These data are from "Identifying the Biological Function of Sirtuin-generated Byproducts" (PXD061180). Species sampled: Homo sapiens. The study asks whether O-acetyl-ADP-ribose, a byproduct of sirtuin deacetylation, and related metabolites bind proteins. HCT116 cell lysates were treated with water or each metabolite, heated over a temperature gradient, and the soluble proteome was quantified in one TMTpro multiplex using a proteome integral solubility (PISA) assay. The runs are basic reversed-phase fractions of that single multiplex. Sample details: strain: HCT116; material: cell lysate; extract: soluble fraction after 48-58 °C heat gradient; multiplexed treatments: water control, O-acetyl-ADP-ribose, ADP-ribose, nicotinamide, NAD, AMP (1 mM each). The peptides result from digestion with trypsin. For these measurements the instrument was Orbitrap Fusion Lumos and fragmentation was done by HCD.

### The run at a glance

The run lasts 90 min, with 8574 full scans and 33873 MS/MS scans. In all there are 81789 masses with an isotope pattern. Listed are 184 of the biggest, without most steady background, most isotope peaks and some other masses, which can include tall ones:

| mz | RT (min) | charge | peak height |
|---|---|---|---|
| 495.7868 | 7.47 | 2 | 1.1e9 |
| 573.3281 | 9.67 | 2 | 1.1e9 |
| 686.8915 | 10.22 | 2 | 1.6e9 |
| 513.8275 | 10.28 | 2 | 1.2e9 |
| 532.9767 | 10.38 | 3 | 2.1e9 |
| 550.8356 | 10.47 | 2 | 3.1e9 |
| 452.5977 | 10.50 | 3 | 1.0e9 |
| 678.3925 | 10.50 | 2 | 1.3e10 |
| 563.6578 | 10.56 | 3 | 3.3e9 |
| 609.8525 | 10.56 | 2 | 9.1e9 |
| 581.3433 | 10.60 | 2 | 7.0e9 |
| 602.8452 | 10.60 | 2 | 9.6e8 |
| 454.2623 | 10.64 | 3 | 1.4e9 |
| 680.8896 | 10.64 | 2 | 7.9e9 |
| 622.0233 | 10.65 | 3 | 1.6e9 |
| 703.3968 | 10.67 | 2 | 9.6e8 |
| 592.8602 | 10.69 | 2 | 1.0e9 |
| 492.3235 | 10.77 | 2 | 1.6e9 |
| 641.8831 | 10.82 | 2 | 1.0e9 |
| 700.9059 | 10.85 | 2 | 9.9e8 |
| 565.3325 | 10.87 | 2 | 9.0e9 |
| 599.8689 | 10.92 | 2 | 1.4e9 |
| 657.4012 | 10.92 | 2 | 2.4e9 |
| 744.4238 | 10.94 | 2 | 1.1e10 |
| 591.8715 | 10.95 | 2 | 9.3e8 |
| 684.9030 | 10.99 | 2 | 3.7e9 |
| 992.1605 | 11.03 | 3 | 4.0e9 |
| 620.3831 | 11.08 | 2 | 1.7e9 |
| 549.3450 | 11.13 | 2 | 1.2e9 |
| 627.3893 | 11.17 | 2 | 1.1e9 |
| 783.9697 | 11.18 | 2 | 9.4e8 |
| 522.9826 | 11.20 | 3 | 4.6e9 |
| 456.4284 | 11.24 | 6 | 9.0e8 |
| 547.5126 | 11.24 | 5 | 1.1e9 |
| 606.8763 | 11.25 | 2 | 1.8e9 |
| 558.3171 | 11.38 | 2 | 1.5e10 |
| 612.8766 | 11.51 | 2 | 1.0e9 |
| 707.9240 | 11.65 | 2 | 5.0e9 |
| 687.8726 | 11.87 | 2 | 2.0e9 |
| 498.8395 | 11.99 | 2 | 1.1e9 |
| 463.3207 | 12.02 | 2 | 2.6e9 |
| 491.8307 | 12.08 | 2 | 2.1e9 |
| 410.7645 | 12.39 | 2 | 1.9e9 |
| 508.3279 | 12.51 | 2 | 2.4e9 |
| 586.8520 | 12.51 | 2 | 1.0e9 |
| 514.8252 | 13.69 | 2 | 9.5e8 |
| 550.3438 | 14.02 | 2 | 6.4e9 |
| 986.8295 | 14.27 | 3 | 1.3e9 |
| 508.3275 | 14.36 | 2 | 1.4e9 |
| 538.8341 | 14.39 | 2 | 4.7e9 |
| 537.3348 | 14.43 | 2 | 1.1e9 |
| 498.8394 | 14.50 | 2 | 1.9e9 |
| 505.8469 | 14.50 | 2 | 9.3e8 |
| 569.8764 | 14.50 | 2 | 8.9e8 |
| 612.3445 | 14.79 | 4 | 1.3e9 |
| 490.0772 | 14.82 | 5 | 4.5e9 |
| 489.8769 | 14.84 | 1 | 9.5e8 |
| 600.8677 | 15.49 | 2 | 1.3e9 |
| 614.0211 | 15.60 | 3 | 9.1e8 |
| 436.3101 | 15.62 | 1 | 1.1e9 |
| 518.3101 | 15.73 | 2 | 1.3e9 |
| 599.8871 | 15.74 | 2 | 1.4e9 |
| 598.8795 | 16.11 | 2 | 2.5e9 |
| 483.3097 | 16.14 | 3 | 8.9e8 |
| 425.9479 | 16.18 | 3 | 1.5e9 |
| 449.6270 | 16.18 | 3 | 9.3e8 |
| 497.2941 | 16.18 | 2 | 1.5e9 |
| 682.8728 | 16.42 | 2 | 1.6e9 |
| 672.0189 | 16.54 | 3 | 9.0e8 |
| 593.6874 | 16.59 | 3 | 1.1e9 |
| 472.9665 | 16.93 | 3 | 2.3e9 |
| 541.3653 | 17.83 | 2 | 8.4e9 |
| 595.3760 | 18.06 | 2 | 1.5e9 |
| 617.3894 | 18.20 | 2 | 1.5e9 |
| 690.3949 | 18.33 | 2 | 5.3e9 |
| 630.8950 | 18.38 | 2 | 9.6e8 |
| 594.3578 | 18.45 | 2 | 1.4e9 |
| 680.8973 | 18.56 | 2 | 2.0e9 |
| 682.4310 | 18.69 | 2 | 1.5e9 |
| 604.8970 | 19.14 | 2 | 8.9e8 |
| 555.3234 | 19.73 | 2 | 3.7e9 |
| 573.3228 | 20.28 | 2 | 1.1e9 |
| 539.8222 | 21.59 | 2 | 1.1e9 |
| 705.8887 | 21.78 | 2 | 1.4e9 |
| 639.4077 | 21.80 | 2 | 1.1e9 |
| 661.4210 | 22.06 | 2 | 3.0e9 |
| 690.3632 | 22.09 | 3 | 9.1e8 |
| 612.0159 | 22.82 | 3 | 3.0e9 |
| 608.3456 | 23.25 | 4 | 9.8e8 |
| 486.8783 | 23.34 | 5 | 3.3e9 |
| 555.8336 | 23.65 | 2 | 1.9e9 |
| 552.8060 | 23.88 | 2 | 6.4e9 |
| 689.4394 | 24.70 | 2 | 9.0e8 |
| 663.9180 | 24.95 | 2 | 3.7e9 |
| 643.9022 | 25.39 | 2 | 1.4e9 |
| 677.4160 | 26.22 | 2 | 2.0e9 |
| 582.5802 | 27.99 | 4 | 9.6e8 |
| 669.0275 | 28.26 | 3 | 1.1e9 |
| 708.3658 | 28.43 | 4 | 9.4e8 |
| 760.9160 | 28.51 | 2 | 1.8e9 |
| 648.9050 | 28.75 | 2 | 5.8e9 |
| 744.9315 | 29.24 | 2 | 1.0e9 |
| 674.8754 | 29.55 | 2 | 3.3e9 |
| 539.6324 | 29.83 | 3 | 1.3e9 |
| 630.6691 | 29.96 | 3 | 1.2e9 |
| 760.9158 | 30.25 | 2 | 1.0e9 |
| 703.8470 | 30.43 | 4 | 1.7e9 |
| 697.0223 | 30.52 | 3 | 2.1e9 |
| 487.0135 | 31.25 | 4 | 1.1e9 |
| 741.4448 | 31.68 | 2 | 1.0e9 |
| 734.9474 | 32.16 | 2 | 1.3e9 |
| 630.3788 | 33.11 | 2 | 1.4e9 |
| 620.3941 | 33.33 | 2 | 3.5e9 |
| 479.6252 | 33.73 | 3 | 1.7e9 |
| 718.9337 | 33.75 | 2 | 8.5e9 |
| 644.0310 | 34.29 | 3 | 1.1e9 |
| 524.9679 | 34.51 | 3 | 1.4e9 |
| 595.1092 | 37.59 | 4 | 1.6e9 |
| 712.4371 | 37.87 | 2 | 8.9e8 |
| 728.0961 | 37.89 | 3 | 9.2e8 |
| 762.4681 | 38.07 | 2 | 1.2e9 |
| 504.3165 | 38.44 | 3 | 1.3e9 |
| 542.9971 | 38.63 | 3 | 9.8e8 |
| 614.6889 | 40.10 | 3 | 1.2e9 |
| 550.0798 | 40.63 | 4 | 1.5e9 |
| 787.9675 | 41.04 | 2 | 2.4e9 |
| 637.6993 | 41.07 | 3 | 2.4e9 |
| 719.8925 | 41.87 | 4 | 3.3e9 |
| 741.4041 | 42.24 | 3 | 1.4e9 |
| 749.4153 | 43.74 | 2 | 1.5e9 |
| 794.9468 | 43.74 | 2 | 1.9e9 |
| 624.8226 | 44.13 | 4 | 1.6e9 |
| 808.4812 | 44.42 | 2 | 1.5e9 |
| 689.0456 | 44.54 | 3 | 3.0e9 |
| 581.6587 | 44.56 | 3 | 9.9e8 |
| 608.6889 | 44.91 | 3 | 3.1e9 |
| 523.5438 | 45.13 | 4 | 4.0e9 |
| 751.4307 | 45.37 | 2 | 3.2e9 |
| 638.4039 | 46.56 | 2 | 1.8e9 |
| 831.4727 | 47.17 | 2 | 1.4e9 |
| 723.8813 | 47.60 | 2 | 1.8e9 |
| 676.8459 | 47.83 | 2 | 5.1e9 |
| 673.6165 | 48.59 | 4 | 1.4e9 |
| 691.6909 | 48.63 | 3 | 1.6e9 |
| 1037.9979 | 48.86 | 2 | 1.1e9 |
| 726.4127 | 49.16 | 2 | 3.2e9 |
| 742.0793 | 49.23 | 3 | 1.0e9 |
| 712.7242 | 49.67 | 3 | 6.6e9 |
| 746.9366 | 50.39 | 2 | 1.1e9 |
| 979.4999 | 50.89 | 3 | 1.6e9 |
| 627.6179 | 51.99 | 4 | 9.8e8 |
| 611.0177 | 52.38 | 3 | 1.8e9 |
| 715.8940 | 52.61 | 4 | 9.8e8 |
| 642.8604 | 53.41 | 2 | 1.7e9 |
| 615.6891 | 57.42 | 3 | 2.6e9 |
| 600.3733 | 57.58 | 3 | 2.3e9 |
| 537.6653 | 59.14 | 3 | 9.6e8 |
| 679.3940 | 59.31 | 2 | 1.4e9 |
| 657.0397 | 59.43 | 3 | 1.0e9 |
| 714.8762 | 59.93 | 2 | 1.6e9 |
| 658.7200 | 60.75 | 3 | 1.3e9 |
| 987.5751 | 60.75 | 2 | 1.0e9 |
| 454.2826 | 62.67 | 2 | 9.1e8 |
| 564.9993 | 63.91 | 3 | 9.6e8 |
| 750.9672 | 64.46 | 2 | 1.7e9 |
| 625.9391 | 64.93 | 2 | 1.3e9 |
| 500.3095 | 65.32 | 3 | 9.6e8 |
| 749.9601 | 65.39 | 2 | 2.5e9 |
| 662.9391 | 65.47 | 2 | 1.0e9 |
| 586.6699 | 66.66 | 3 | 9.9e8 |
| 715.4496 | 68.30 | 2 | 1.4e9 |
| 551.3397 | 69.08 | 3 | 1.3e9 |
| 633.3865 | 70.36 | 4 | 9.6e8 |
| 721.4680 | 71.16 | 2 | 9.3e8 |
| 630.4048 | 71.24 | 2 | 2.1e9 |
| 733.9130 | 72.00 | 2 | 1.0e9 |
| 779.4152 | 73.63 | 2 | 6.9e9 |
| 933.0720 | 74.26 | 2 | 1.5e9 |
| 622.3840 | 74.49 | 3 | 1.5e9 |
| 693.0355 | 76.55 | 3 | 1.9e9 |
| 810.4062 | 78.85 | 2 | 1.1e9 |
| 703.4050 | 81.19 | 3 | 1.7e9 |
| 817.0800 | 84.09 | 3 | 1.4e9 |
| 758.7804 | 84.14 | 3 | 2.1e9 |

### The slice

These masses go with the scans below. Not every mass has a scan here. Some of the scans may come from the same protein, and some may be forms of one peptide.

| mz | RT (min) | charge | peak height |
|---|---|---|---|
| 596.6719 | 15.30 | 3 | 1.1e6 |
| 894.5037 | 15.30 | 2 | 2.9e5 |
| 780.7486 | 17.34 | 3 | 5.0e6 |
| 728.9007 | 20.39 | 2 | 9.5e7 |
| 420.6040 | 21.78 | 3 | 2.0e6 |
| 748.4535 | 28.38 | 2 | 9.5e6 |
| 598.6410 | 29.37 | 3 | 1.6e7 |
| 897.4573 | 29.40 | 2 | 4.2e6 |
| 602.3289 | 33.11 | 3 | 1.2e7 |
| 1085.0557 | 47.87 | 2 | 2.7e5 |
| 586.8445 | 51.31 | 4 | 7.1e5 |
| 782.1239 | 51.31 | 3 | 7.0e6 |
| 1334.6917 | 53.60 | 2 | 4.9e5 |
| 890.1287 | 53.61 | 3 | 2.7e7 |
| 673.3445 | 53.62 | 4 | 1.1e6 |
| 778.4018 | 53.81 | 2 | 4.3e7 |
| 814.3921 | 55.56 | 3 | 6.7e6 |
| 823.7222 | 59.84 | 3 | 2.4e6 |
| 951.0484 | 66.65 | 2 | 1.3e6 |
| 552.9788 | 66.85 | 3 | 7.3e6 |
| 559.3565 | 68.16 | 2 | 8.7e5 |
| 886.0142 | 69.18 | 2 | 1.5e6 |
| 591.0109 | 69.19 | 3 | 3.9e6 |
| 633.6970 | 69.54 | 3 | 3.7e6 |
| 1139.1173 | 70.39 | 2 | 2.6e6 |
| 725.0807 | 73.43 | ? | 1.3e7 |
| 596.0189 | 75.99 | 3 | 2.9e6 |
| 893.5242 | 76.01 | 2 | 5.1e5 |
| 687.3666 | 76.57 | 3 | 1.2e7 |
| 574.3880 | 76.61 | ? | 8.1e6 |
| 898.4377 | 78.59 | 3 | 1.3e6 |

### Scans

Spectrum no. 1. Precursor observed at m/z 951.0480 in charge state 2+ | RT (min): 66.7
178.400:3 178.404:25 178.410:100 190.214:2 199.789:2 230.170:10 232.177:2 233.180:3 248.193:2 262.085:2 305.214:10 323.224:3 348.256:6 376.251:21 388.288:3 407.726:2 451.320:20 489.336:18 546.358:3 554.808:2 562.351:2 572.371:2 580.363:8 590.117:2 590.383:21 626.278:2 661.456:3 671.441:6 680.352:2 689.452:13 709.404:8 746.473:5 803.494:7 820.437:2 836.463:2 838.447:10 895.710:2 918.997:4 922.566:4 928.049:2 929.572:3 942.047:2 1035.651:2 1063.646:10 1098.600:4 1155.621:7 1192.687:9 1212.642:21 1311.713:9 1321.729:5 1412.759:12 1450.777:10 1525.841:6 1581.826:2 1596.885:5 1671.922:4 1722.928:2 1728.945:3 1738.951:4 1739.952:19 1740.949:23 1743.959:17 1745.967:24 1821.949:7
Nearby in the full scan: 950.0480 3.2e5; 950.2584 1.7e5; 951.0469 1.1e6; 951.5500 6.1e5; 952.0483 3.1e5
Putative peptide: (+304.21)-ALTVGGFIEEEK(+304.21) (prob. 0.99)
From: RNA-binding protein 27 (RBM27, Q9P2N5)
What each peak is:
- 305.214: tag ion
- 348.256: a1
- 376.251: b1
- 451.320: y1
- 489.336: b2
- 562.351: y2-H2O
- 572.371: b3-H2O
- 580.363: y2
- 590.383: b3
- 661.456: a4
- 671.441: b4-H2O
- 689.452: b4
- 709.404: y3
- 746.473: b5
- 803.494: b6
- 820.437: y4-H2O
- 838.447: y4
- 942.047: precursor-H2O++
- 1035.651: a8
- 1063.646: b8
- 1098.600: y6
- 1155.621: y7
- 1192.687: b9
- 1212.642: y8
- 1311.713: y9
- 1321.729: b10
- 1412.759: y10
- 1450.777: b11
- 1525.841: y11

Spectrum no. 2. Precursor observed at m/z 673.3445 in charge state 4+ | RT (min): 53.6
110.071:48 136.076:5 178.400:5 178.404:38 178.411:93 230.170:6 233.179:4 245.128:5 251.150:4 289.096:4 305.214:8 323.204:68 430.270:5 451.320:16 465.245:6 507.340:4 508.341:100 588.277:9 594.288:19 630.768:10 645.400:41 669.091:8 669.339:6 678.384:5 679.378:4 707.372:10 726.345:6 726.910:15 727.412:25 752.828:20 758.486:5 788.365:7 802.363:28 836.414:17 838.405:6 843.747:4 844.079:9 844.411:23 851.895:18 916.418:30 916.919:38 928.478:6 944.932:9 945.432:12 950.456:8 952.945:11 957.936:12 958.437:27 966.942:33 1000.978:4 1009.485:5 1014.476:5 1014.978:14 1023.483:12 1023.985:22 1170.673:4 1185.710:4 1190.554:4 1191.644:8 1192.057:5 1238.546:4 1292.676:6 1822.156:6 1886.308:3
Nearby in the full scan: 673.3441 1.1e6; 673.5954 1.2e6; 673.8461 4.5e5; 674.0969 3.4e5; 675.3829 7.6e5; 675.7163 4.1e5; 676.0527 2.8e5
Putative peptide: (+304.21)-C(+57.02)ELENC(+57.02)QPFVVETLHGK(+304.21) with a sodium ion in place of a proton (+21.982 Da) (unlocalised) (prob. 0.90)
From: Amidophosphoribosyltransferase (PPAT, Q06203)
What each peak is:
- 110.071: imm. H
- 305.214: tag ion
- 323.204: y3++
- 430.270: y5++
- 451.320: y1
- 465.245: b1
- 508.341: y2
- 594.288: b2
- 645.400: y3
- 669.091: precursor-NH3++++
- 669.339: precursor-NH3++++ M+1
- 678.384: y9++
- 679.378: a3
- 707.372: b3
- 726.910: y10++
- 727.412: y10++ M+1
- 758.486: y4
- 836.414: b4
- 950.456: b5
- 1238.546: b7

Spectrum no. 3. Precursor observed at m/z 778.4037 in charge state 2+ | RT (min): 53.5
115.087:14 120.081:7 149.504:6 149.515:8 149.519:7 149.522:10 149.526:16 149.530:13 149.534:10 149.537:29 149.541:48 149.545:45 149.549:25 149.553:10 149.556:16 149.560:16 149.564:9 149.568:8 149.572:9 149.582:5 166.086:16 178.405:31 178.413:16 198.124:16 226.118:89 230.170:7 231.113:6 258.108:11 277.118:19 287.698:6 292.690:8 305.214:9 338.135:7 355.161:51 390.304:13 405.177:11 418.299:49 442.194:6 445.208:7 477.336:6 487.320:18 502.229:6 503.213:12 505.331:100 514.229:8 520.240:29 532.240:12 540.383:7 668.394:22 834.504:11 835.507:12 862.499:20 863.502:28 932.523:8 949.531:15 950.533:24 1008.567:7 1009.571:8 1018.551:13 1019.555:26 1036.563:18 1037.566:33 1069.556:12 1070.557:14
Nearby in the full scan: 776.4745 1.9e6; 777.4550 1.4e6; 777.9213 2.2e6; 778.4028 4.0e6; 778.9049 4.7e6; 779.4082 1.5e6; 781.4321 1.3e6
Putative peptide: (+304.21)-LSPPYSSPQEF (prob. 0.99)
From: Transcription intermediary factor 1-beta (TRIM28, Q13263)
What each peak is:
- 120.081: imm. F
- 166.086: y1
- 277.118: y2-H2O
- 305.214: tag ion
- 338.135: int(YSS)
- 355.161: int(PQE)
- 390.304: a1
- 405.177: y3-H2O
- 418.299: b1
- 442.194: int(SPQE)
- 445.208: int(SPPY)
- 477.336: a2
- 487.320: b2-H2O
- 502.229: y4-H2O
- 503.213: y4-NH3
- 505.331: b2
- 520.240: y4
- 532.240: int(PPYSS)
- 834.504: a5
- 862.499: b5
- 949.531: b6
- 1008.567: a7
- 1009.571: a7 M+1
- 1018.551: b7-H2O
- 1036.563: b7

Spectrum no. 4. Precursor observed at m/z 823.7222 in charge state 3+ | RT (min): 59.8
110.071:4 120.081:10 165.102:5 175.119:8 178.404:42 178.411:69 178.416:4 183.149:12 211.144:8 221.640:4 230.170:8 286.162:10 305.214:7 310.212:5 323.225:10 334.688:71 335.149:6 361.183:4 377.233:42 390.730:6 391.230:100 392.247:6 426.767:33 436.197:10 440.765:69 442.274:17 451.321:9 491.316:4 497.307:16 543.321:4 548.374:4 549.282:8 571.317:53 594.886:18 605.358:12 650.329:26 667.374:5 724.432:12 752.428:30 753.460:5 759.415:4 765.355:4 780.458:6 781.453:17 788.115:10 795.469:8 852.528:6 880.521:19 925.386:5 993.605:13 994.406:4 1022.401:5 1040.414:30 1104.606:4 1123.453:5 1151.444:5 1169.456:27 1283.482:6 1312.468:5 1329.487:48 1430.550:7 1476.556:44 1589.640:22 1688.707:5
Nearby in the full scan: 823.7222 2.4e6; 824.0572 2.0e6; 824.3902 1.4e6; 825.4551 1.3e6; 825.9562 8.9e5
Putative peptide: (+304.21)-HEPLVLFC(+57.02)ES(+27.99)C(+57.02)DTLTC(+57.02)R (prob. 0.90)
From: Transcription intermediary factor 1-beta (TRIM28, Q13263)
What each peak is:
- 110.071: imm. H
- 120.081: imm. F
- 175.119: y1
- 183.149: int(PL-CO)
- 211.144: int(PL)
- 221.640: b1++
- 286.162: b2++
- 305.214: tag ion
- 310.212: int(PLV)
- 334.688: b3++
- 335.149: y2
- 391.230: b4++
- 436.197: y3
- 440.765: b5++
- 442.274: b1
- 497.307: b6++
- 543.321: a2
- 549.282: y4
- 571.317: b2
- 650.329: y5
- 753.460: a4
- 765.355: y6
- 781.453: b4
- 852.528: a5
- 880.521: b5
- 925.386: y7
- 993.605: b6
- 1022.401: y8-H2O
- 1040.414: y8
- 1151.444: y9-H2O
- 1169.456: y9
- 1312.468: y10-NH3
- 1329.487: y10
- 1476.556: y11
- 1589.640: y12
- 1688.707: y13

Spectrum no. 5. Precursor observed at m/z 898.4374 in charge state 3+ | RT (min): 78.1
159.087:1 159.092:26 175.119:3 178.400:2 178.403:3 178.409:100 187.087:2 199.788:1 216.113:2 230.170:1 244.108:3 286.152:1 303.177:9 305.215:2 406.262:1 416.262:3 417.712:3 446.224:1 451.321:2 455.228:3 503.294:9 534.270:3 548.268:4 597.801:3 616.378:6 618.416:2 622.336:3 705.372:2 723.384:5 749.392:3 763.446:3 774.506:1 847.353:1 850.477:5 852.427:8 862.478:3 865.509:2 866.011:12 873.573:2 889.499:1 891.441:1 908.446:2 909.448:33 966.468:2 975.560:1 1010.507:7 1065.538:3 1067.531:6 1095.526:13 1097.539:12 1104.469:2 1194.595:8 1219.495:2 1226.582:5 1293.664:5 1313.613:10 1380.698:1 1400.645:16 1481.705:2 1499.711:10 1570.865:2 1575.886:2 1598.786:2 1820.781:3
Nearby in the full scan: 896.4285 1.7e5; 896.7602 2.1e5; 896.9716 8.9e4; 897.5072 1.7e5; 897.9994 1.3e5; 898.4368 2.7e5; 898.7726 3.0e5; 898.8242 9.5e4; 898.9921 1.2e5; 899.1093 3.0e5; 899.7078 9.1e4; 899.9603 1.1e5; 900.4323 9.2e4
Putative peptide: (+304.21)-TSETEGWVVSSESC(+57.02)SFLSIGAR (prob. 0.99)
From: Amidophosphoribosyltransferase (PPAT, Q06203)
What each peak is:
- 159.092: imm. W
- 175.119: y1
- 216.113: int(GW-CO)
- 244.108: int(GW)
- 286.152: y3-NH3
- 303.177: y3
- 305.215: tag ion
- 406.262: b1
- 416.262: y4
- 503.294: y5
- 616.378: y6
- 622.336: b3
- 705.372: b4-H2O
- 723.384: b4
- 763.446: y7
- 850.477: y8
- 852.427: b5
- 891.441: b6-H2O
- 909.448: b6
- 1010.507: y9
- 1067.531: a7
- 1095.526: b7
- 1097.539: y10
- 1194.595: b8
- 1226.582: y11
- 1293.664: b9
- 1313.613: y12
- 1380.698: b10
- 1400.645: y13
- 1481.705: y14-H2O
- 1499.711: y14
- 1598.786: y15

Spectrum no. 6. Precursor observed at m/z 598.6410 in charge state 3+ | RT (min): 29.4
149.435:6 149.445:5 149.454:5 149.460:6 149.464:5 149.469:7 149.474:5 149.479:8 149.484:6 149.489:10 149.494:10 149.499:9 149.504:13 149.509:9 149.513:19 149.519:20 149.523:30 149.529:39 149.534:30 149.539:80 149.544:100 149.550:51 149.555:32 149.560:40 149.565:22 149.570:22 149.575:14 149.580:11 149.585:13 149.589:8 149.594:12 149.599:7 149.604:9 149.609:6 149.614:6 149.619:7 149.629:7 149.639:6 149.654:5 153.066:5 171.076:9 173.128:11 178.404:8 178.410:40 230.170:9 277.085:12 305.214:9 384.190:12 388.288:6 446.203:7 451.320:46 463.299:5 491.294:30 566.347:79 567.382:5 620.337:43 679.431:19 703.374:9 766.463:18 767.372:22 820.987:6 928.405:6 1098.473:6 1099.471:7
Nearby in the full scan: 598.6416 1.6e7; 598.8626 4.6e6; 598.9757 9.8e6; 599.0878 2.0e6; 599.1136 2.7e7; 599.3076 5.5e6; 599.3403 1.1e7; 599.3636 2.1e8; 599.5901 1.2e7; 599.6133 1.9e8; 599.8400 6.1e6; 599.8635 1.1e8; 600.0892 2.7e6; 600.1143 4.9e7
Putative peptide: (+304.21)-WEM(+15.99)C(+57.02)TSIDK(+304.21) (prob. 0.99)
From: Tissue alpha-L-fucosidase (FUCA1, P04066)
What each peak is:
- 305.214: tag ion
- 451.320: y1
- 463.299: a1
- 491.294: b1
- 566.347: y2
- 620.337: b2
- 679.431: y3
- 703.374: b3-CH4SO
- 766.463: y4
- 767.372: b3

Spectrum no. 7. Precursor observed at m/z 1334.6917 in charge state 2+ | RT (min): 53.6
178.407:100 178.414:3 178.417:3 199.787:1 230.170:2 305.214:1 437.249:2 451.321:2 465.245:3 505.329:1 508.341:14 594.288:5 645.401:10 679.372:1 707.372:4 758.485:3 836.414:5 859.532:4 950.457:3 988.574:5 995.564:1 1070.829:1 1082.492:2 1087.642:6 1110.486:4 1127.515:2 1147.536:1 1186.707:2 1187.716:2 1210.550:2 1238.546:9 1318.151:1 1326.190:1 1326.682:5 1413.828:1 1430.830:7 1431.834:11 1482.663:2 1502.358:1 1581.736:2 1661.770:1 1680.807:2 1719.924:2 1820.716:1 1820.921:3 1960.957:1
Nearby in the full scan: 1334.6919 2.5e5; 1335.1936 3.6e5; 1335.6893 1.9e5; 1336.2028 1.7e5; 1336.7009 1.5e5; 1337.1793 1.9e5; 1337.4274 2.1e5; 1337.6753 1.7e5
Against scan 2, this peptide measures about 21.98 Da lighter. Recurring here: that scan's b3, b4, b5, b7, y1, y2, y3 and y4.
Putative peptide: (+304.21)-C(+57.02)ELENC(+57.02)QPFVVETLHGK(+304.21) (prob. 0.99)
From: Amidophosphoribosyltransferase (PPAT, Q06203)
What each peak is:
- 305.214: tag ion
- 437.249: a1
- 451.321: y1
- 465.245: b1
- 508.341: y2
- 594.288: b2
- 645.401: y3
- 679.372: a3
- 707.372: b3
- 758.485: y4
- 836.414: b4
- 859.532: y5
- 950.457: b5
- 988.574: y6
- 1082.492: a6
- 1087.642: y7
- 1110.486: b6
- 1186.707: y8
- 1187.716: y8 M+1
- 1210.550: a7
- 1238.546: b7
- 1430.830: y10
- 1431.834: y10 M+1
- 1482.663: b9
- 1581.736: b10
- 1680.807: b11

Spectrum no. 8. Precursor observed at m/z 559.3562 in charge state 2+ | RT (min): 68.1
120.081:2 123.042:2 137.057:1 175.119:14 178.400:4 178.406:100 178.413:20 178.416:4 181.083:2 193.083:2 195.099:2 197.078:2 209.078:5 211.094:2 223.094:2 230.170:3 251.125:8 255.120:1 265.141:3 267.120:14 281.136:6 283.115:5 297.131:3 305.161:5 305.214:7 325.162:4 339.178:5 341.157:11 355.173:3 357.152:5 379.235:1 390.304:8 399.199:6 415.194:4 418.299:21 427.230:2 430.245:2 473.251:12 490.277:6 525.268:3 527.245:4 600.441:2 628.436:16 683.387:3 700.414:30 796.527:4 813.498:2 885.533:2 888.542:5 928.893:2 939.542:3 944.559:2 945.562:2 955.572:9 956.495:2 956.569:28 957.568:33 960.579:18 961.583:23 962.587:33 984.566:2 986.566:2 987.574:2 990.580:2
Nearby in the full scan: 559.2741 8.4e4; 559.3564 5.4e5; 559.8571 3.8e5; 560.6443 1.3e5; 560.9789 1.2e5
Putative peptide: (+304.21)-LPLPAFR (prob. 0.90)
From: Rab-like protein 6 (RABL6, Q3YEC7)
What each peak is:
- 120.081: imm. F
- 175.119: y1
- 305.161: y2-NH3
- 305.214: tag ion
- 379.235: int(PLPA)
- 390.304: a1
- 418.299: b1
- 473.251: y4-NH3
- 490.277: y4
- 600.441: a3
- 628.436: b3
- 683.387: y6-NH3
- 700.414: y6
- 796.527: b5

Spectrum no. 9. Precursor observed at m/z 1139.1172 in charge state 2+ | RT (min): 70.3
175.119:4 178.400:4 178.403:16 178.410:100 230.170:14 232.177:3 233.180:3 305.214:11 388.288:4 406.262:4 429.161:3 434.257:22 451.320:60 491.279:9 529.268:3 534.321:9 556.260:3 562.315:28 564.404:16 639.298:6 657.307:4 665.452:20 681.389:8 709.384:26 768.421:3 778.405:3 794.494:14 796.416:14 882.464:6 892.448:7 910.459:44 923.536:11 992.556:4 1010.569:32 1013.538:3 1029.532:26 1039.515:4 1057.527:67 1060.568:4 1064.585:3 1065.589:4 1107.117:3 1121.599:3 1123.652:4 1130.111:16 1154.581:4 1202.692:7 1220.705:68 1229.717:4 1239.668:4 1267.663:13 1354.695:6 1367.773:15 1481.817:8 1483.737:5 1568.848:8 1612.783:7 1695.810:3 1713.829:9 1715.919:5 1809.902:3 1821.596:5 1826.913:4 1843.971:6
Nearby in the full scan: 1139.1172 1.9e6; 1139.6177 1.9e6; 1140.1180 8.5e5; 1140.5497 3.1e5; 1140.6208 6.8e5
Putative peptide: (+304.21)-EGAFSNFPISEETIK(+304.21) (prob. 0.99)
From: ATP-dependent RNA helicase DDX50 (DDX50, Q9BQ39) (or a close relative)
What each peak is:
- 305.214: tag ion
- 406.262: a1
- 434.257: b1
- 451.320: y1
- 491.279: b2
- 534.321: a3
- 556.260: int(PISEE)
- 562.315: b3
- 564.404: y2
- 657.307: int(PISEET)
- 665.452: y3
- 681.389: a4
- 709.384: b4
- 768.421: a5
- 778.405: b5-H2O
- 794.494: y4
- 796.416: b5
- 882.464: a6
- 892.448: b6-H2O
- 910.459: b6
- 923.536: y5
- 992.556: y6-H2O
- 1010.569: y6
- 1029.532: a7
- 1039.515: b7-H2O
- 1057.527: b7
- 1123.652: y7
- 1130.111: precursor-H2O++
- 1154.581: b8
- 1202.692: y8-H2O
- 1220.705: y8
- 1239.668: a9
- 1267.663: b9
- 1354.695: b10
- 1367.773: y9
- 1481.817: y10
- 1483.737: b11
- 1568.848: y11
- 1612.783: b12
- 1695.810: b13-H2O
- 1713.829: b13
- 1715.919: y12
- 1809.902: b14-NH3
- 1826.913: b14
- 1843.971: y14

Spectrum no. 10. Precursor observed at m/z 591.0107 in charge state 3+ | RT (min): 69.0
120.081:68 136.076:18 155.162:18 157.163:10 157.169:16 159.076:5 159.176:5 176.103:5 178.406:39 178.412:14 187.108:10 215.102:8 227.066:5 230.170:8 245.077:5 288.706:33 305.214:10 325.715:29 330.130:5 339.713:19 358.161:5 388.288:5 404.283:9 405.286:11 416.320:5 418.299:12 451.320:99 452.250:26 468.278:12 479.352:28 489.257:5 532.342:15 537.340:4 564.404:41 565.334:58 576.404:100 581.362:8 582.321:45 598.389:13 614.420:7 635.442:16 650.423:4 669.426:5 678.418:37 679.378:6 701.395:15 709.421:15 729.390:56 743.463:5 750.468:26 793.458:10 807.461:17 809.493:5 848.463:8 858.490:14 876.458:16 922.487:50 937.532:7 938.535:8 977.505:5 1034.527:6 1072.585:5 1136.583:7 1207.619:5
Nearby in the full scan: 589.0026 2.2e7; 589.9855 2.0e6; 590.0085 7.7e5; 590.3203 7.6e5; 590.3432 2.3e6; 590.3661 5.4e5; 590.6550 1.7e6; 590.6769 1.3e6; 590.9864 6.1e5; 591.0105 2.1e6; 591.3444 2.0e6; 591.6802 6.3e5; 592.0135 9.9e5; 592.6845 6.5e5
Putative peptide: (+304.21)-M(+15.99)LIEDVDALK(+304.21) (prob. 0.99)
From: RNA-binding protein 27 (RBM27, Q9P2N5)
What each peak is:
- 305.214: tag ion
- 330.130: int(DVD)
- 358.161: int(IED)
- 451.320: y1
- 452.250: b1
- 537.340: a2
- 564.404: y2
- 565.334: b2
- 614.420: b3-CH4SO
- 635.442: y3
- 650.423: a3
- 678.418: b3
- 743.463: b4-CH4SO
- 750.468: y4
- 807.461: b4
- 858.490: b5-CH4SO
- 922.487: b5
- 1072.585: b7-CH4SO
- 1136.583: b7
- 1207.619: b8

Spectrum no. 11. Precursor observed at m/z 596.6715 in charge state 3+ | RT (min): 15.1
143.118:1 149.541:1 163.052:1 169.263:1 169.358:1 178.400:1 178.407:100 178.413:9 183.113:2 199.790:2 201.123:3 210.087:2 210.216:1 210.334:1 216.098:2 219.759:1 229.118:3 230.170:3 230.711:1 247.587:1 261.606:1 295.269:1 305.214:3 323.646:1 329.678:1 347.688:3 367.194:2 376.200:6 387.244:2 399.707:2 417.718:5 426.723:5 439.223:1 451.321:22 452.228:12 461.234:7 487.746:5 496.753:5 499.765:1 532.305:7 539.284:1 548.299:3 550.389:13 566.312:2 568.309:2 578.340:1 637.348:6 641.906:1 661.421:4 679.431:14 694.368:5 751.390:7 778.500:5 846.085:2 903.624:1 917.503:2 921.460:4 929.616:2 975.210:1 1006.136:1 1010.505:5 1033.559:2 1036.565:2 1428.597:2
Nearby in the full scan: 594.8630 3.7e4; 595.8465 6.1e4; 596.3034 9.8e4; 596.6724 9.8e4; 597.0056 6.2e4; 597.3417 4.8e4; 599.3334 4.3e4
Putative peptide: (+304.21)-SSSAGGTSAVEVK(+304.21) (prob. 0.99)
From: DNA-binding protein RFX7 (RFX7, Q2KHR2)
What each peak is:
- 216.098: int(SAG)
- 305.214: tag ion
- 451.321: y1
- 548.299: b3-H2O
- 550.389: y2
- 566.312: b3
- 637.348: b4
- 661.421: y3-H2O
- 679.431: y3
- 694.368: b5
- 751.390: b6
- 778.500: y4
- 921.460: b8-H2O
- 1010.505: b9

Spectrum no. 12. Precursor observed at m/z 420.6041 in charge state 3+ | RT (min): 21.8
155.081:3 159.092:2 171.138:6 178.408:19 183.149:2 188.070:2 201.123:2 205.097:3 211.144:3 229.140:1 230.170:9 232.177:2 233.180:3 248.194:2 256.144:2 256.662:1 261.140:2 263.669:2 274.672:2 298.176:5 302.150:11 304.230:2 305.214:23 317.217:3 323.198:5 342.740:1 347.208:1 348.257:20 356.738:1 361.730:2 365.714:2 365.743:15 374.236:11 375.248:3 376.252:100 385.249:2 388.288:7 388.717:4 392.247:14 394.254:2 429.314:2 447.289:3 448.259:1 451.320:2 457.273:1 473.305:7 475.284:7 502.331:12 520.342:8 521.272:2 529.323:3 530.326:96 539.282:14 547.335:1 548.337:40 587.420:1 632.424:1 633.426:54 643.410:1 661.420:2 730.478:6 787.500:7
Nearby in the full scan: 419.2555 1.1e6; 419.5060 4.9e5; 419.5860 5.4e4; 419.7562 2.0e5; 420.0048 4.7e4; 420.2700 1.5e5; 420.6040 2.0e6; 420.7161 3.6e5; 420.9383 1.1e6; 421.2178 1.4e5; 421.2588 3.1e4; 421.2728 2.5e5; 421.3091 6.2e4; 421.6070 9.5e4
Putative peptide: (+304.21)-APGPLS(-18.01)K(+304.21) (prob. 0.90)
From: Transcription intermediary factor 1-beta (TRIM28, Q13263)
What each peak is:
- 155.081: int(PG)
- 183.149: int(PL-CO)
- 211.144: int(PL)
- 305.214: tag ion
- 317.217: y3++
- 348.257: a1
- 356.738: y4-H2O++
- 365.743: y4++
- 376.252: b1
- 385.249: y5-H2O++
- 394.254: y5++
- 451.320: y1
- 473.305: b2
- 502.331: a3
- 520.342: y2
- 530.326: b3
- 633.426: y3
- 730.478: y4
- 787.500: y5

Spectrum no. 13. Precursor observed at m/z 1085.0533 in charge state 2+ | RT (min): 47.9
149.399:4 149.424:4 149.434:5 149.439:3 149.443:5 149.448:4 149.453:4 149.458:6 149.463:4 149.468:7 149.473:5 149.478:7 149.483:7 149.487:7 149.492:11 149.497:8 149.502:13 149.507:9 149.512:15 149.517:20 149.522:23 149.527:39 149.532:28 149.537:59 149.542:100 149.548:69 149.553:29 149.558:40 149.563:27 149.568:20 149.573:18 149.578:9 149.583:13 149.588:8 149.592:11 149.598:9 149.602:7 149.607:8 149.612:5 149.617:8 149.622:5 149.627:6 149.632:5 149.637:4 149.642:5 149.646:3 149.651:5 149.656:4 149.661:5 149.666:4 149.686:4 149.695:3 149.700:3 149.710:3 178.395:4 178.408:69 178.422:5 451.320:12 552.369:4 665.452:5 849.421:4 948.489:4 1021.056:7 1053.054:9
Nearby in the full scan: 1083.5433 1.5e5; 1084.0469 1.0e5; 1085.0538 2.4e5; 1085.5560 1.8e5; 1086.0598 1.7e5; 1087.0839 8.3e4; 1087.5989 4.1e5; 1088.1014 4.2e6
Putative peptide: (+304.21)-NC(+57.02)NGVVM(+15.99)M(+15.99)FDITK(+304.21) (prob. 0.90)
From: Rab-like protein 6 (RABL6, Q3YEC7)
What each peak is:
- 451.320: y1
- 552.369: y2
- 665.452: y3
- 849.421: b5
- 948.489: b6
- 1053.054: precursor-CH4SO++

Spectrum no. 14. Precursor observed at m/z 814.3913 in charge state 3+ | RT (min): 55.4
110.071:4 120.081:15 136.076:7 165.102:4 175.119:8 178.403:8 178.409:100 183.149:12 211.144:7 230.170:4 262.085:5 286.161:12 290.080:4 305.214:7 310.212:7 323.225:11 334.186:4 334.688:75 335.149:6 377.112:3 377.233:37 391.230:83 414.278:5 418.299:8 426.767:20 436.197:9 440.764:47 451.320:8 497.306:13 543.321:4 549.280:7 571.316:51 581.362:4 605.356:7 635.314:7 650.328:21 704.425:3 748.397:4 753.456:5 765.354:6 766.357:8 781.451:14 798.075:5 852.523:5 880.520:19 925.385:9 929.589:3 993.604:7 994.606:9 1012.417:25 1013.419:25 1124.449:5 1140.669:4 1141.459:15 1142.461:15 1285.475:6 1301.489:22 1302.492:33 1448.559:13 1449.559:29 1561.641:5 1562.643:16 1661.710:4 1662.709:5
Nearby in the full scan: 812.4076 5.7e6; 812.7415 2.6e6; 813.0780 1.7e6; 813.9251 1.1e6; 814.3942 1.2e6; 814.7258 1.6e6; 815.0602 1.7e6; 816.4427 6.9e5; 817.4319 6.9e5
Relative to scan 4, this peptide measures about 27.99 Da lighter. Recurring here: scan 4's b6++, y1, y2, y3, y4, y5, y6 and y7. Moved by the same mass: scan 4's y8 to 1012.417, y9 to 1141.459, y10 to 1301.489, y11 to 1448.559, y12 to 1561.641.
Putative peptide: (+304.21)-HEPLVLFC(+57.02)ESC(+57.02)DTLTC(+57.02)R (prob. 0.99)
From: Transcription intermediary factor 1-beta (TRIM28, Q13263)
What each peak is:
- 110.071: imm. H
- 120.081: imm. F
- 175.119: y1
- 183.149: int(PL-CO)
- 211.144: int(PL)
- 262.085: int(TC(+57.02))
- 286.161: b2++
- 290.080: int(C(+57.02)E)
- 305.214: tag ion
- 310.212: int(PLV)
- 334.688: b3++
- 335.149: y2
- 377.112: int(C(+57.02)ES)
- 391.230: b4++
- 414.278: a1
- 436.197: y3
- 440.764: b5++
- 497.306: b6++
- 543.321: a2
- 549.280: y4
- 571.316: b2
- 650.328: y5
- 753.456: a4
- 765.354: y6
- 781.451: b4
- 852.523: a5
- 880.520: b5
- 925.385: y7
- 993.604: b6
- 1012.417: y8
- 1013.419: y8 M+1
- 1140.669: b7
- 1141.459: y9
- 1142.461: y9 M+1
- 1301.489: y10
- 1302.492: y10 M+1
- 1448.559: y11
- 1561.641: y12

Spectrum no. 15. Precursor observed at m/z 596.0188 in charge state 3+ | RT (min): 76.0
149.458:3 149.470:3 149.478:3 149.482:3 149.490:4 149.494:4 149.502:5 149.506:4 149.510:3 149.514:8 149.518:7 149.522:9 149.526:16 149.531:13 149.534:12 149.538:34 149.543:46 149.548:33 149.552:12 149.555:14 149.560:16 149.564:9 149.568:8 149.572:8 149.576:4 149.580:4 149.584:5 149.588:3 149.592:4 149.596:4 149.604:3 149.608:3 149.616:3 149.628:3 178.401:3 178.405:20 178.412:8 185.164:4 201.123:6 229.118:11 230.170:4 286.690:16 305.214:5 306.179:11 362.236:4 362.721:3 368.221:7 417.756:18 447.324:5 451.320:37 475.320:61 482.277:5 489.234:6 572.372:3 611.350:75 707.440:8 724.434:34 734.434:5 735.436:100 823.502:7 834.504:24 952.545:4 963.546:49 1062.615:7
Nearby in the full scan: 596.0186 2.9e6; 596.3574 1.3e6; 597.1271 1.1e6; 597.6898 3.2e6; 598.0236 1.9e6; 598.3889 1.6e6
Putative peptide: (+304.21)-GLPYVEVLC(+57.02)K(+304.21) (prob. 0.99)
From: Amidophosphoribosyltransferase (PPAT, Q06203)
What each peak is:
- 201.123: int(VE-CO)
- 229.118: int(VE)
- 305.214: tag ion
- 306.179: y2++
- 362.236: b1
- 362.721: y3++
- 447.324: a2
- 451.320: y1
- 475.320: b2
- 489.234: int(PYVE)
- 572.372: b3
- 611.350: y2
- 707.440: a4
- 724.434: y3
- 735.436: b4
- 823.502: y4
- 834.504: b5
- 952.545: y5
- 963.546: b6
- 1062.615: b7

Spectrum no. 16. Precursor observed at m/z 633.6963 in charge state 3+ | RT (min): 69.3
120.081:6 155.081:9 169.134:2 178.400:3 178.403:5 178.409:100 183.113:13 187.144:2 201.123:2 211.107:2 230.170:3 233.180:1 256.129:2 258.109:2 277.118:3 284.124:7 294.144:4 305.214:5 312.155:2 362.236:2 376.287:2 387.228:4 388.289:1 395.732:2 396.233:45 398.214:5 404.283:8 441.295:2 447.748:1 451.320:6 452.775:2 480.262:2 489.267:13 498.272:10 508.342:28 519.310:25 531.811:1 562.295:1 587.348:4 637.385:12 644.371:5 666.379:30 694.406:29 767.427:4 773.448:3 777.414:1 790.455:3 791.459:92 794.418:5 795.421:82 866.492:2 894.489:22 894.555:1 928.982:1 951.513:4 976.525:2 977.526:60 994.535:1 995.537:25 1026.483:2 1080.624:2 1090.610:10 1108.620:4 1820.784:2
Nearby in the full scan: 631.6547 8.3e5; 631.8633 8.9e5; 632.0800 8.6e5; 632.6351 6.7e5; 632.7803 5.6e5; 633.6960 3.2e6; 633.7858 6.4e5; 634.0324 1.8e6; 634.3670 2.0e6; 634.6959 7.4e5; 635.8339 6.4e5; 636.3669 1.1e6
Putative peptide: (+304.21)-VDFEVTIPGEGK(+304.21) (prob. 0.99)
From: Protein argonaute-1 (AGO1, Q9UL18)
What each peak is:
- 120.081: imm. F
- 155.081: int(PG)
- 183.113: int(VT-H2O)
- 201.123: int(VT)
- 277.118: int(FE)
- 284.124: int(PGE)
- 305.214: tag ion
- 376.287: a1
- 387.228: y5-H2O++
- 396.233: y5++
- 404.283: b1
- 451.320: y1
- 452.775: y6++
- 508.342: y2
- 519.310: b2
- 637.385: y3
- 666.379: b3
- 694.406: y4
- 767.427: a4
- 773.448: y5-H2O
- 777.414: b4-H2O
- 791.459: y5
- 795.421: b4
- 866.492: a5
- 894.489: b5
- 977.526: b6-H2O
- 995.537: b6
- 1080.624: a7
- 1090.610: b7-H2O
- 1108.620: b7

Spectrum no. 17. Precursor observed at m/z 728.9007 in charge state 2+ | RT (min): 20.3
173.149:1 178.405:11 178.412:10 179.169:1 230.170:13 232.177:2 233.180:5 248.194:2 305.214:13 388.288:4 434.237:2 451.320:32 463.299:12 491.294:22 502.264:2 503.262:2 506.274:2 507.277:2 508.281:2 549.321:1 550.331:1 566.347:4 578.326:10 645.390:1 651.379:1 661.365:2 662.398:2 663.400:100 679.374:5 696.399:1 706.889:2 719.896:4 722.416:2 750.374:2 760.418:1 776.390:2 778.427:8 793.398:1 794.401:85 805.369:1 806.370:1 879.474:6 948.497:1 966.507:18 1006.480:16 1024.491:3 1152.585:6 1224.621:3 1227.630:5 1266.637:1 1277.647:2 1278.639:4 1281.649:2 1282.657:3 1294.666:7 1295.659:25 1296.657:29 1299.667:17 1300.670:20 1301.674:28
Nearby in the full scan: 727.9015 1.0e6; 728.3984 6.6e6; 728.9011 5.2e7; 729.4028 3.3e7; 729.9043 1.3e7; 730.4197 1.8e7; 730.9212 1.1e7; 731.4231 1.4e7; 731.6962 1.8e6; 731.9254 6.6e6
Putative peptide: (+304.21)-WSTDPDK(+304.21) (prob. 0.99)
From: Tissue alpha-L-fucosidase (FUCA1, P04066)
What each peak is:
- 305.214: tag ion
- 451.320: y1
- 463.299: a1
- 491.294: b1
- 549.321: y2-NH3
- 550.331: a2
- 566.347: y2
- 578.326: b2
- 645.390: y3-H2O
- 651.379: a3
- 661.365: b3-H2O
- 663.400: y3
- 679.374: b3
- 719.896: precursor-H2O++
- 760.418: y4-H2O
- 776.390: b4-H2O
- 778.427: y4
- 794.401: b4
- 879.474: y5
- 948.497: y6-H2O
- 966.507: y6
- 1006.480: b6

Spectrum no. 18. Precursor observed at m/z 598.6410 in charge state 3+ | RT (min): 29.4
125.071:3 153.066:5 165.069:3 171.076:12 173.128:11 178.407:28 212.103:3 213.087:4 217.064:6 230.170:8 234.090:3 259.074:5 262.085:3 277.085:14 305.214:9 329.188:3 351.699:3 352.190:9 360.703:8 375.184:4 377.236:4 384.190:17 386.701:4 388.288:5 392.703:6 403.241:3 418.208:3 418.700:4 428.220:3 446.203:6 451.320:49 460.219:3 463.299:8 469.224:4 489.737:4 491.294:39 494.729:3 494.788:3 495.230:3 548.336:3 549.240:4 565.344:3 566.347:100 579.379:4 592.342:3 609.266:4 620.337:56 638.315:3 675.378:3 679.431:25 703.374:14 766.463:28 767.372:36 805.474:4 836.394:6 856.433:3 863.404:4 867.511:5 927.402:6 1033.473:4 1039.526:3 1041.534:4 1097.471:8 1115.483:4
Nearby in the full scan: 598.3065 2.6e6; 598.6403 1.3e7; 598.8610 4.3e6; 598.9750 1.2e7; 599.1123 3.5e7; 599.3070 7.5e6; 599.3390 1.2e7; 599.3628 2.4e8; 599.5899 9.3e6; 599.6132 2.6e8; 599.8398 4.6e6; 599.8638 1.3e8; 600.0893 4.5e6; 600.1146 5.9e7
Same precursor as scan 6 and at about the same time. Shared peaks include scan 6's b1, b2, b3, y1, y2, y3 and y4.
Putative peptide: (+304.21)-WEM(+15.99)C(+57.02)TSIDK(+304.21) (prob. 0.99)
From: Tissue alpha-L-fucosidase (FUCA1, P04066)
What each peak is:
- 234.090: int(C(+57.02)T-CO)
- 259.074: int(EM(+15.99)-H2O)
- 262.085: int(C(+57.02)T)
- 277.085: int(EM(+15.99))
- 305.214: tag ion
- 451.320: y1
- 463.299: a1
- 491.294: b1
- 548.336: y2-H2O
- 566.347: y2
- 592.342: a2
- 620.337: b2
- 679.431: y3
- 703.374: b3-CH4SO
- 766.463: y4
- 767.372: b3
- 863.404: b4-CH4SO
- 867.511: y5
- 927.402: b4
- 1097.471: b6-H2O
- 1115.483: b6

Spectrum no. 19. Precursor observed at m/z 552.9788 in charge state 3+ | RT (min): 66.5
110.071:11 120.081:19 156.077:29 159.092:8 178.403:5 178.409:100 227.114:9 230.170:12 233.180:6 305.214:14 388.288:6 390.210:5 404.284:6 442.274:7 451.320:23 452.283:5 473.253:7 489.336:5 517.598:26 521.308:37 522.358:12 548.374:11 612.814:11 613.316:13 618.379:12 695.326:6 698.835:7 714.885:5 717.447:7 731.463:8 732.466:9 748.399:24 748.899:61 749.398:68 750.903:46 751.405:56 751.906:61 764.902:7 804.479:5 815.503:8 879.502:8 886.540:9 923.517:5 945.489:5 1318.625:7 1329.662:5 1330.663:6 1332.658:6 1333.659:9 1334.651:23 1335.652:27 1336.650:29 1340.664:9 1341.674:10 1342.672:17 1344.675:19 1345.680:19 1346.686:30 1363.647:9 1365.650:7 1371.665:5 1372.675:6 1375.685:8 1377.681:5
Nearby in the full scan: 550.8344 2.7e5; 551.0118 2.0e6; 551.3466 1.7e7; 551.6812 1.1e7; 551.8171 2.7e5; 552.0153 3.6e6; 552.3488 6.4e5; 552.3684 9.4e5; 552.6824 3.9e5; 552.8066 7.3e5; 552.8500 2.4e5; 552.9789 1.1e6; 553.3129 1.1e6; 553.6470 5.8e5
Putative peptide: no peptide assigned

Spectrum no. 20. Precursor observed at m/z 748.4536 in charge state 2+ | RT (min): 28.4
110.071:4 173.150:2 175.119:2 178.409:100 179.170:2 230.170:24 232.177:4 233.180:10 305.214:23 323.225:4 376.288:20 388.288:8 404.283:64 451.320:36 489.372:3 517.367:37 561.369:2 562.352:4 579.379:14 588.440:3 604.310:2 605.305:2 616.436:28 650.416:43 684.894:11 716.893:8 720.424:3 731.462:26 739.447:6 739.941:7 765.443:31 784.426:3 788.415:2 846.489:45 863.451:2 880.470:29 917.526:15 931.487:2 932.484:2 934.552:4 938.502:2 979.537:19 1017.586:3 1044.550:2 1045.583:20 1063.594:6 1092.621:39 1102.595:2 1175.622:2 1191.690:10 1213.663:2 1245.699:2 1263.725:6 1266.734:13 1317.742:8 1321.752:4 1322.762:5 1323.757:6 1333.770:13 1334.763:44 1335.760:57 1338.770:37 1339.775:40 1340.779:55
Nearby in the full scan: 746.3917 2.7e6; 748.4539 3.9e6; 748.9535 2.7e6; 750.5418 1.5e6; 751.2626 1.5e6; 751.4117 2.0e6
Putative peptide: (+304.21)-VLVN(+0.98)DAQK(+304.21) (prob. 0.99)
From: Transcription intermediary factor 1-beta (TRIM28, Q13263)
What each peak is:
- 305.214: tag ion
- 376.288: a1
- 404.283: b1
- 451.320: y1
- 489.372: a2
- 517.367: b2
- 561.369: y2-H2O
- 562.352: y2-NH3
- 579.379: y2
- 588.440: a3
- 616.436: b3
- 650.416: y3
- 731.462: b4
- 739.447: precursor-H2O++
- 739.941: precursor-NH3++
- 765.443: y4
- 846.489: b5
- 863.451: y5-NH3
- 880.470: y5
- 917.526: b6
- 979.537: y6
- 1017.586: a7
- 1045.583: b7
- 1092.621: y7

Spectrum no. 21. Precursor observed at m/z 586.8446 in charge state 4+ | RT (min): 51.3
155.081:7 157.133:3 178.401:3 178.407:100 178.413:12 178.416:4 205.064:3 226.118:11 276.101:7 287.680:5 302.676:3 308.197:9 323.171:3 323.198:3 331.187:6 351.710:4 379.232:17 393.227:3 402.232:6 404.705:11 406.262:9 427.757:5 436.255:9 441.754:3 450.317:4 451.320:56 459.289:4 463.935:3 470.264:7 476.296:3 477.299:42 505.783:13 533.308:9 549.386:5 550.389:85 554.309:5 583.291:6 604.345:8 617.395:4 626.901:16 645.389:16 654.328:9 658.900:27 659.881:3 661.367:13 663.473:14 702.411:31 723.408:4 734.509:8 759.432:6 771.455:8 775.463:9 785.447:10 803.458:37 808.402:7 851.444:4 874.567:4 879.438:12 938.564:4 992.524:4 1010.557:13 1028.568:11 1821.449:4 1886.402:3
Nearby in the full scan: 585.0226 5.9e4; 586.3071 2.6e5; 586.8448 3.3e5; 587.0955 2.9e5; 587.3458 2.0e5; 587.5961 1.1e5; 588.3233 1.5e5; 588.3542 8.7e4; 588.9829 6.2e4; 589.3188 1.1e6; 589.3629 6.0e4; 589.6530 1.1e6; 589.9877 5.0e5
Putative peptide: (+304.21)-TAPAGTPGAPPLAGM(+15.99)AIVK(+304.21) (prob. 0.99)
From: Transcription intermediary factor 1-beta (TRIM28, Q13263)
What each peak is:
- 155.081: int(PG)
- 205.064: int(GM(+15.99))
- 226.118: int(PAG)
- 276.101: int(AGM(+15.99))
- 308.197: int(PPL)
- 323.171: int(PGAP)
- 379.232: int(APPL)
- 406.262: b1
- 436.255: int(PPLAG)
- 451.320: y1
- 459.289: b2-H2O
- 477.299: b2
- 533.308: int(PGAPPL)
- 550.389: y2
- 583.291: int(PPLAGM(+15.99))
- 617.395: a4
- 626.901: y10-CH4SO++
- 645.389: b4
- 658.900: y10++
- 663.473: y3
- 702.411: b5
- 734.509: y4
- 771.455: y13++
- 775.463: a6
- 785.447: b6-H2O
- 803.458: b6
- 874.567: y6-CH4SO
- 938.564: y6
- 1010.557: b9-H2O
- 1028.568: b9

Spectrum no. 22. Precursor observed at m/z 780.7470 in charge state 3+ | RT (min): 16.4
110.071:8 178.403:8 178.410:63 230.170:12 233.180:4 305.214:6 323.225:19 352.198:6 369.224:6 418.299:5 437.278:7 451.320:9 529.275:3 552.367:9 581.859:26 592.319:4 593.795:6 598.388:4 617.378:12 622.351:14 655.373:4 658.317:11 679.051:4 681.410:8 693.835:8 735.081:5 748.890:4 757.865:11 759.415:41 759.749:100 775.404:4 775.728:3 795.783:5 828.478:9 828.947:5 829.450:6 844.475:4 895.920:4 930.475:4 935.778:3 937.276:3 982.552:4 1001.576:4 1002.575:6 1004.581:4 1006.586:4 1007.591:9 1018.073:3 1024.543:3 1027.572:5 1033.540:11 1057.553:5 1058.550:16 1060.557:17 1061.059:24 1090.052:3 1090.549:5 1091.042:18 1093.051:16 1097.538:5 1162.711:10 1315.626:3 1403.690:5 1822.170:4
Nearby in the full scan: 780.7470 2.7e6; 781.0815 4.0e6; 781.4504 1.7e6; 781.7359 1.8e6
Putative peptide: (+304.21)-IVAERPGTN(+0.98)STGPAPM(+15.99)APPR (prob. 0.45); or something unlisted (prob. 0.55)
From: Transcription intermediary factor 1-beta (TRIM28, Q13263), if the peptide is right
What each peak is:
- 305.214: tag ion
- 352.198: y3-NH3
- 369.224: y3
- 418.299: b1
- 437.278: b5++
- 622.351: b9++
- 759.415: precursor-CH4SO+++
- 759.749: precursor-CH4SO+++ M+1
- 828.947: b14++
- 829.450: b14++ M+1
- 1033.540: y11-CH4SO
- 1097.538: y11
- 1403.690: y15-CH4SO

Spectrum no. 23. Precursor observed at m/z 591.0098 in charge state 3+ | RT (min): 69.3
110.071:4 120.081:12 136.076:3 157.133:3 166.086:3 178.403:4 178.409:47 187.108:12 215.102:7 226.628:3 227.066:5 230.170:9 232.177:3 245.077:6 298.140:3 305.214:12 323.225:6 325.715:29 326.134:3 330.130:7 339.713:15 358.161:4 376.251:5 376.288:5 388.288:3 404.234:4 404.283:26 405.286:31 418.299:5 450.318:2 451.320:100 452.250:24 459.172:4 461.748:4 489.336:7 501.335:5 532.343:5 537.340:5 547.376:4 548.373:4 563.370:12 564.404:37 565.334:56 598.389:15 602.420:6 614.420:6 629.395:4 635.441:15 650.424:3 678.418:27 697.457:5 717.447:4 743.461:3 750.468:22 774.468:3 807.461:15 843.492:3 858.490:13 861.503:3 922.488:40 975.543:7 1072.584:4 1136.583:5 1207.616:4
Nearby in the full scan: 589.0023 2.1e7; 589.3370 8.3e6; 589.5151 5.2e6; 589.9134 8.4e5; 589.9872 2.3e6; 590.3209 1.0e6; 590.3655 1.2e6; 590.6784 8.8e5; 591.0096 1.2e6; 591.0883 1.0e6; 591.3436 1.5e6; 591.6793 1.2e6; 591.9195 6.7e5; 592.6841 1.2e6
The same precursor as scan 10 and at about the same time. Recurring here: scan 10's b4, b5, b7, b8, y1, y2, y3 and y4.
Putative peptide: (+304.21)-M(+15.99)LIEDVDALK(+304.21) (prob. 0.99)
From: RNA-binding protein 27 (RBM27, Q9P2N5)
What each peak is:
- 187.108: int(DV-CO)
- 215.102: int(DV)
- 227.066: int(ED-H2O)
- 245.077: int(ED)
- 305.214: tag ion
- 330.130: int(DVD)
- 358.161: int(IED)
- 451.320: y1
- 452.250: b1
- 459.172: int(EDVD)
- 501.335: b2-CH4SO
- 537.340: a2
- 547.376: y2-NH3
- 564.404: y2
- 565.334: b2
- 614.420: b3-CH4SO
- 635.441: y3
- 650.424: a3
- 678.418: b3
- 743.461: b4-CH4SO
- 750.468: y4
- 807.461: b4
- 858.490: b5-CH4SO
- 922.488: b5
- 1072.584: b7-CH4SO
- 1136.583: b7
- 1207.616: b8

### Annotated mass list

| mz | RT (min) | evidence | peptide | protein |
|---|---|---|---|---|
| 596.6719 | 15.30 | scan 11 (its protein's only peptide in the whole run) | (+304.21)-SSSAGGTSAVEVK(+304.21) | RFX7 (rests on one peptide) |
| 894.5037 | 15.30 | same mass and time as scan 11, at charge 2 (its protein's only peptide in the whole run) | (+304.21)-SSSAGGTSAVEVK(+304.21) | RFX7 (rests on one peptide) |
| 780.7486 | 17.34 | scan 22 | (+304.21)-IVAERPGTN(+0.98)STGPAPM(+15.99)APPR (only a guess) | TRIM28, if the peptide is right |
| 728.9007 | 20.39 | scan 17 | (+304.21)-WSTDPDK(+304.21) | FUCA1 |
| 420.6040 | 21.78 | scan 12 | (+304.21)-APGPLS(-18.01)K(+304.21) | TRIM28 |
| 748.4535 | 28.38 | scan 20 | (+304.21)-VLVN(+0.98)DAQK(+304.21) | TRIM28 |
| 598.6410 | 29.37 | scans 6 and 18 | (+304.21)-WEM(+15.99)C(+57.02)TSIDK(+304.21) | FUCA1 |
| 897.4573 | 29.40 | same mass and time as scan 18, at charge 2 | (+304.21)-WEM(+15.99)C(+57.02)TSIDK(+304.21) | FUCA1 |
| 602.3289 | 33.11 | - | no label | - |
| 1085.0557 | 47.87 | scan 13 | (+304.21)-NC(+57.02)NGVVM(+15.99)M(+15.99)FDITK(+304.21) | RABL6 |
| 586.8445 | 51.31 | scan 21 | (+304.21)-TAPAGTPGAPPLAGM(+15.99)AIVK(+304.21) | TRIM28 |
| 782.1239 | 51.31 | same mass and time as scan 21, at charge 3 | (+304.21)-TAPAGTPGAPPLAGM(+15.99)AIVK(+304.21) | TRIM28 |
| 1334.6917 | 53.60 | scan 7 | (+304.21)-C(+57.02)ELENC(+57.02)QPFVVETLHGK(+304.21) | PPAT |
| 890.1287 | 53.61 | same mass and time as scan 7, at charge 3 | (+304.21)-C(+57.02)ELENC(+57.02)QPFVVETLHGK(+304.21) | PPAT |
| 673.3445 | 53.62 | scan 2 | (+304.21)-C(+57.02)ELENC(+57.02)QPFVVETLHGK(+304.21) + a sodium ion in place of a proton (+21.982 Da) (site open) | PPAT |
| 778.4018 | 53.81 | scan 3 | (+304.21)-LSPPYSSPQEF | TRIM28 |
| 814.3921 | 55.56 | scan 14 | (+304.21)-HEPLVLFC(+57.02)ESC(+57.02)DTLTC(+57.02)R | TRIM28 |
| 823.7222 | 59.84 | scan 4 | (+304.21)-HEPLVLFC(+57.02)ES(+27.99)C(+57.02)DTLTC(+57.02)R | TRIM28 |
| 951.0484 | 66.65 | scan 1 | (+304.21)-ALTVGGFIEEEK(+304.21) | RBM27 |
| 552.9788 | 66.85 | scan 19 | no label | - |
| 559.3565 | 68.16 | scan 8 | (+304.21)-LPLPAFR | RABL6 |
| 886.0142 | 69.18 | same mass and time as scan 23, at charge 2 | (+304.21)-M(+15.99)LIEDVDALK(+304.21) | RBM27 |
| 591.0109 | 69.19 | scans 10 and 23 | (+304.21)-M(+15.99)LIEDVDALK(+304.21) | RBM27 |
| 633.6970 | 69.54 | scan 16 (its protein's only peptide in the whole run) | (+304.21)-VDFEVTIPGEGK(+304.21) | AGO1 (rests on one peptide) |
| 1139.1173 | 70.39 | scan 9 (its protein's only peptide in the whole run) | (+304.21)-EGAFSNFPISEETIK(+304.21) | DDX50 (or a close relative) (rests on one peptide) |
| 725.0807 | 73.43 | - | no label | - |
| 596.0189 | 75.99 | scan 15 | (+304.21)-GLPYVEVLC(+57.02)K(+304.21) | PPAT |
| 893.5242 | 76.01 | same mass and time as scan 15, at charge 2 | (+304.21)-GLPYVEVLC(+57.02)K(+304.21) | PPAT |
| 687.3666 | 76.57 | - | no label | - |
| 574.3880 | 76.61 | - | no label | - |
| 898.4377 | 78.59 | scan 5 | (+304.21)-TSETEGWVVSSESC(+57.02)SFLSIGAR | PPAT |

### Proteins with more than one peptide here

- Scans 1, 10 and 23: 2 peptides of RNA-binding protein 27 (RBM27, Q9P2N5). These scans cover residues 1-10 and 977-988 of its 1060 residues.
- Scans 2, 5, 7 and 15: 3 peptides of Amidophosphoribosyltransferase (PPAT, Q06203). These scans cover residues 100-116, 224-245 and 340-349 of its 517 residues.
- Scans 3, 4, 12, 14, 20 and 21: 5 peptides of Transcription intermediary factor 1-beta (TRIM28, Q13263). These scans cover residues 214-230, 312-319, 428-434, 536-554 and 751-761 of its 835 residues. Scan 22 may belong here too.
- Scans 6, 17 and 18: 2 peptides of Tissue alpha-L-fucosidase (FUCA1, P04066). These scans cover residues 293-301 and 432-438 of its 466 residues.
- Scans 8 and 13: 2 peptides of Rab-like protein 6 (RABL6, Q3YEC7). These scans cover residues 139-151 and 614-620 of its 729 residues.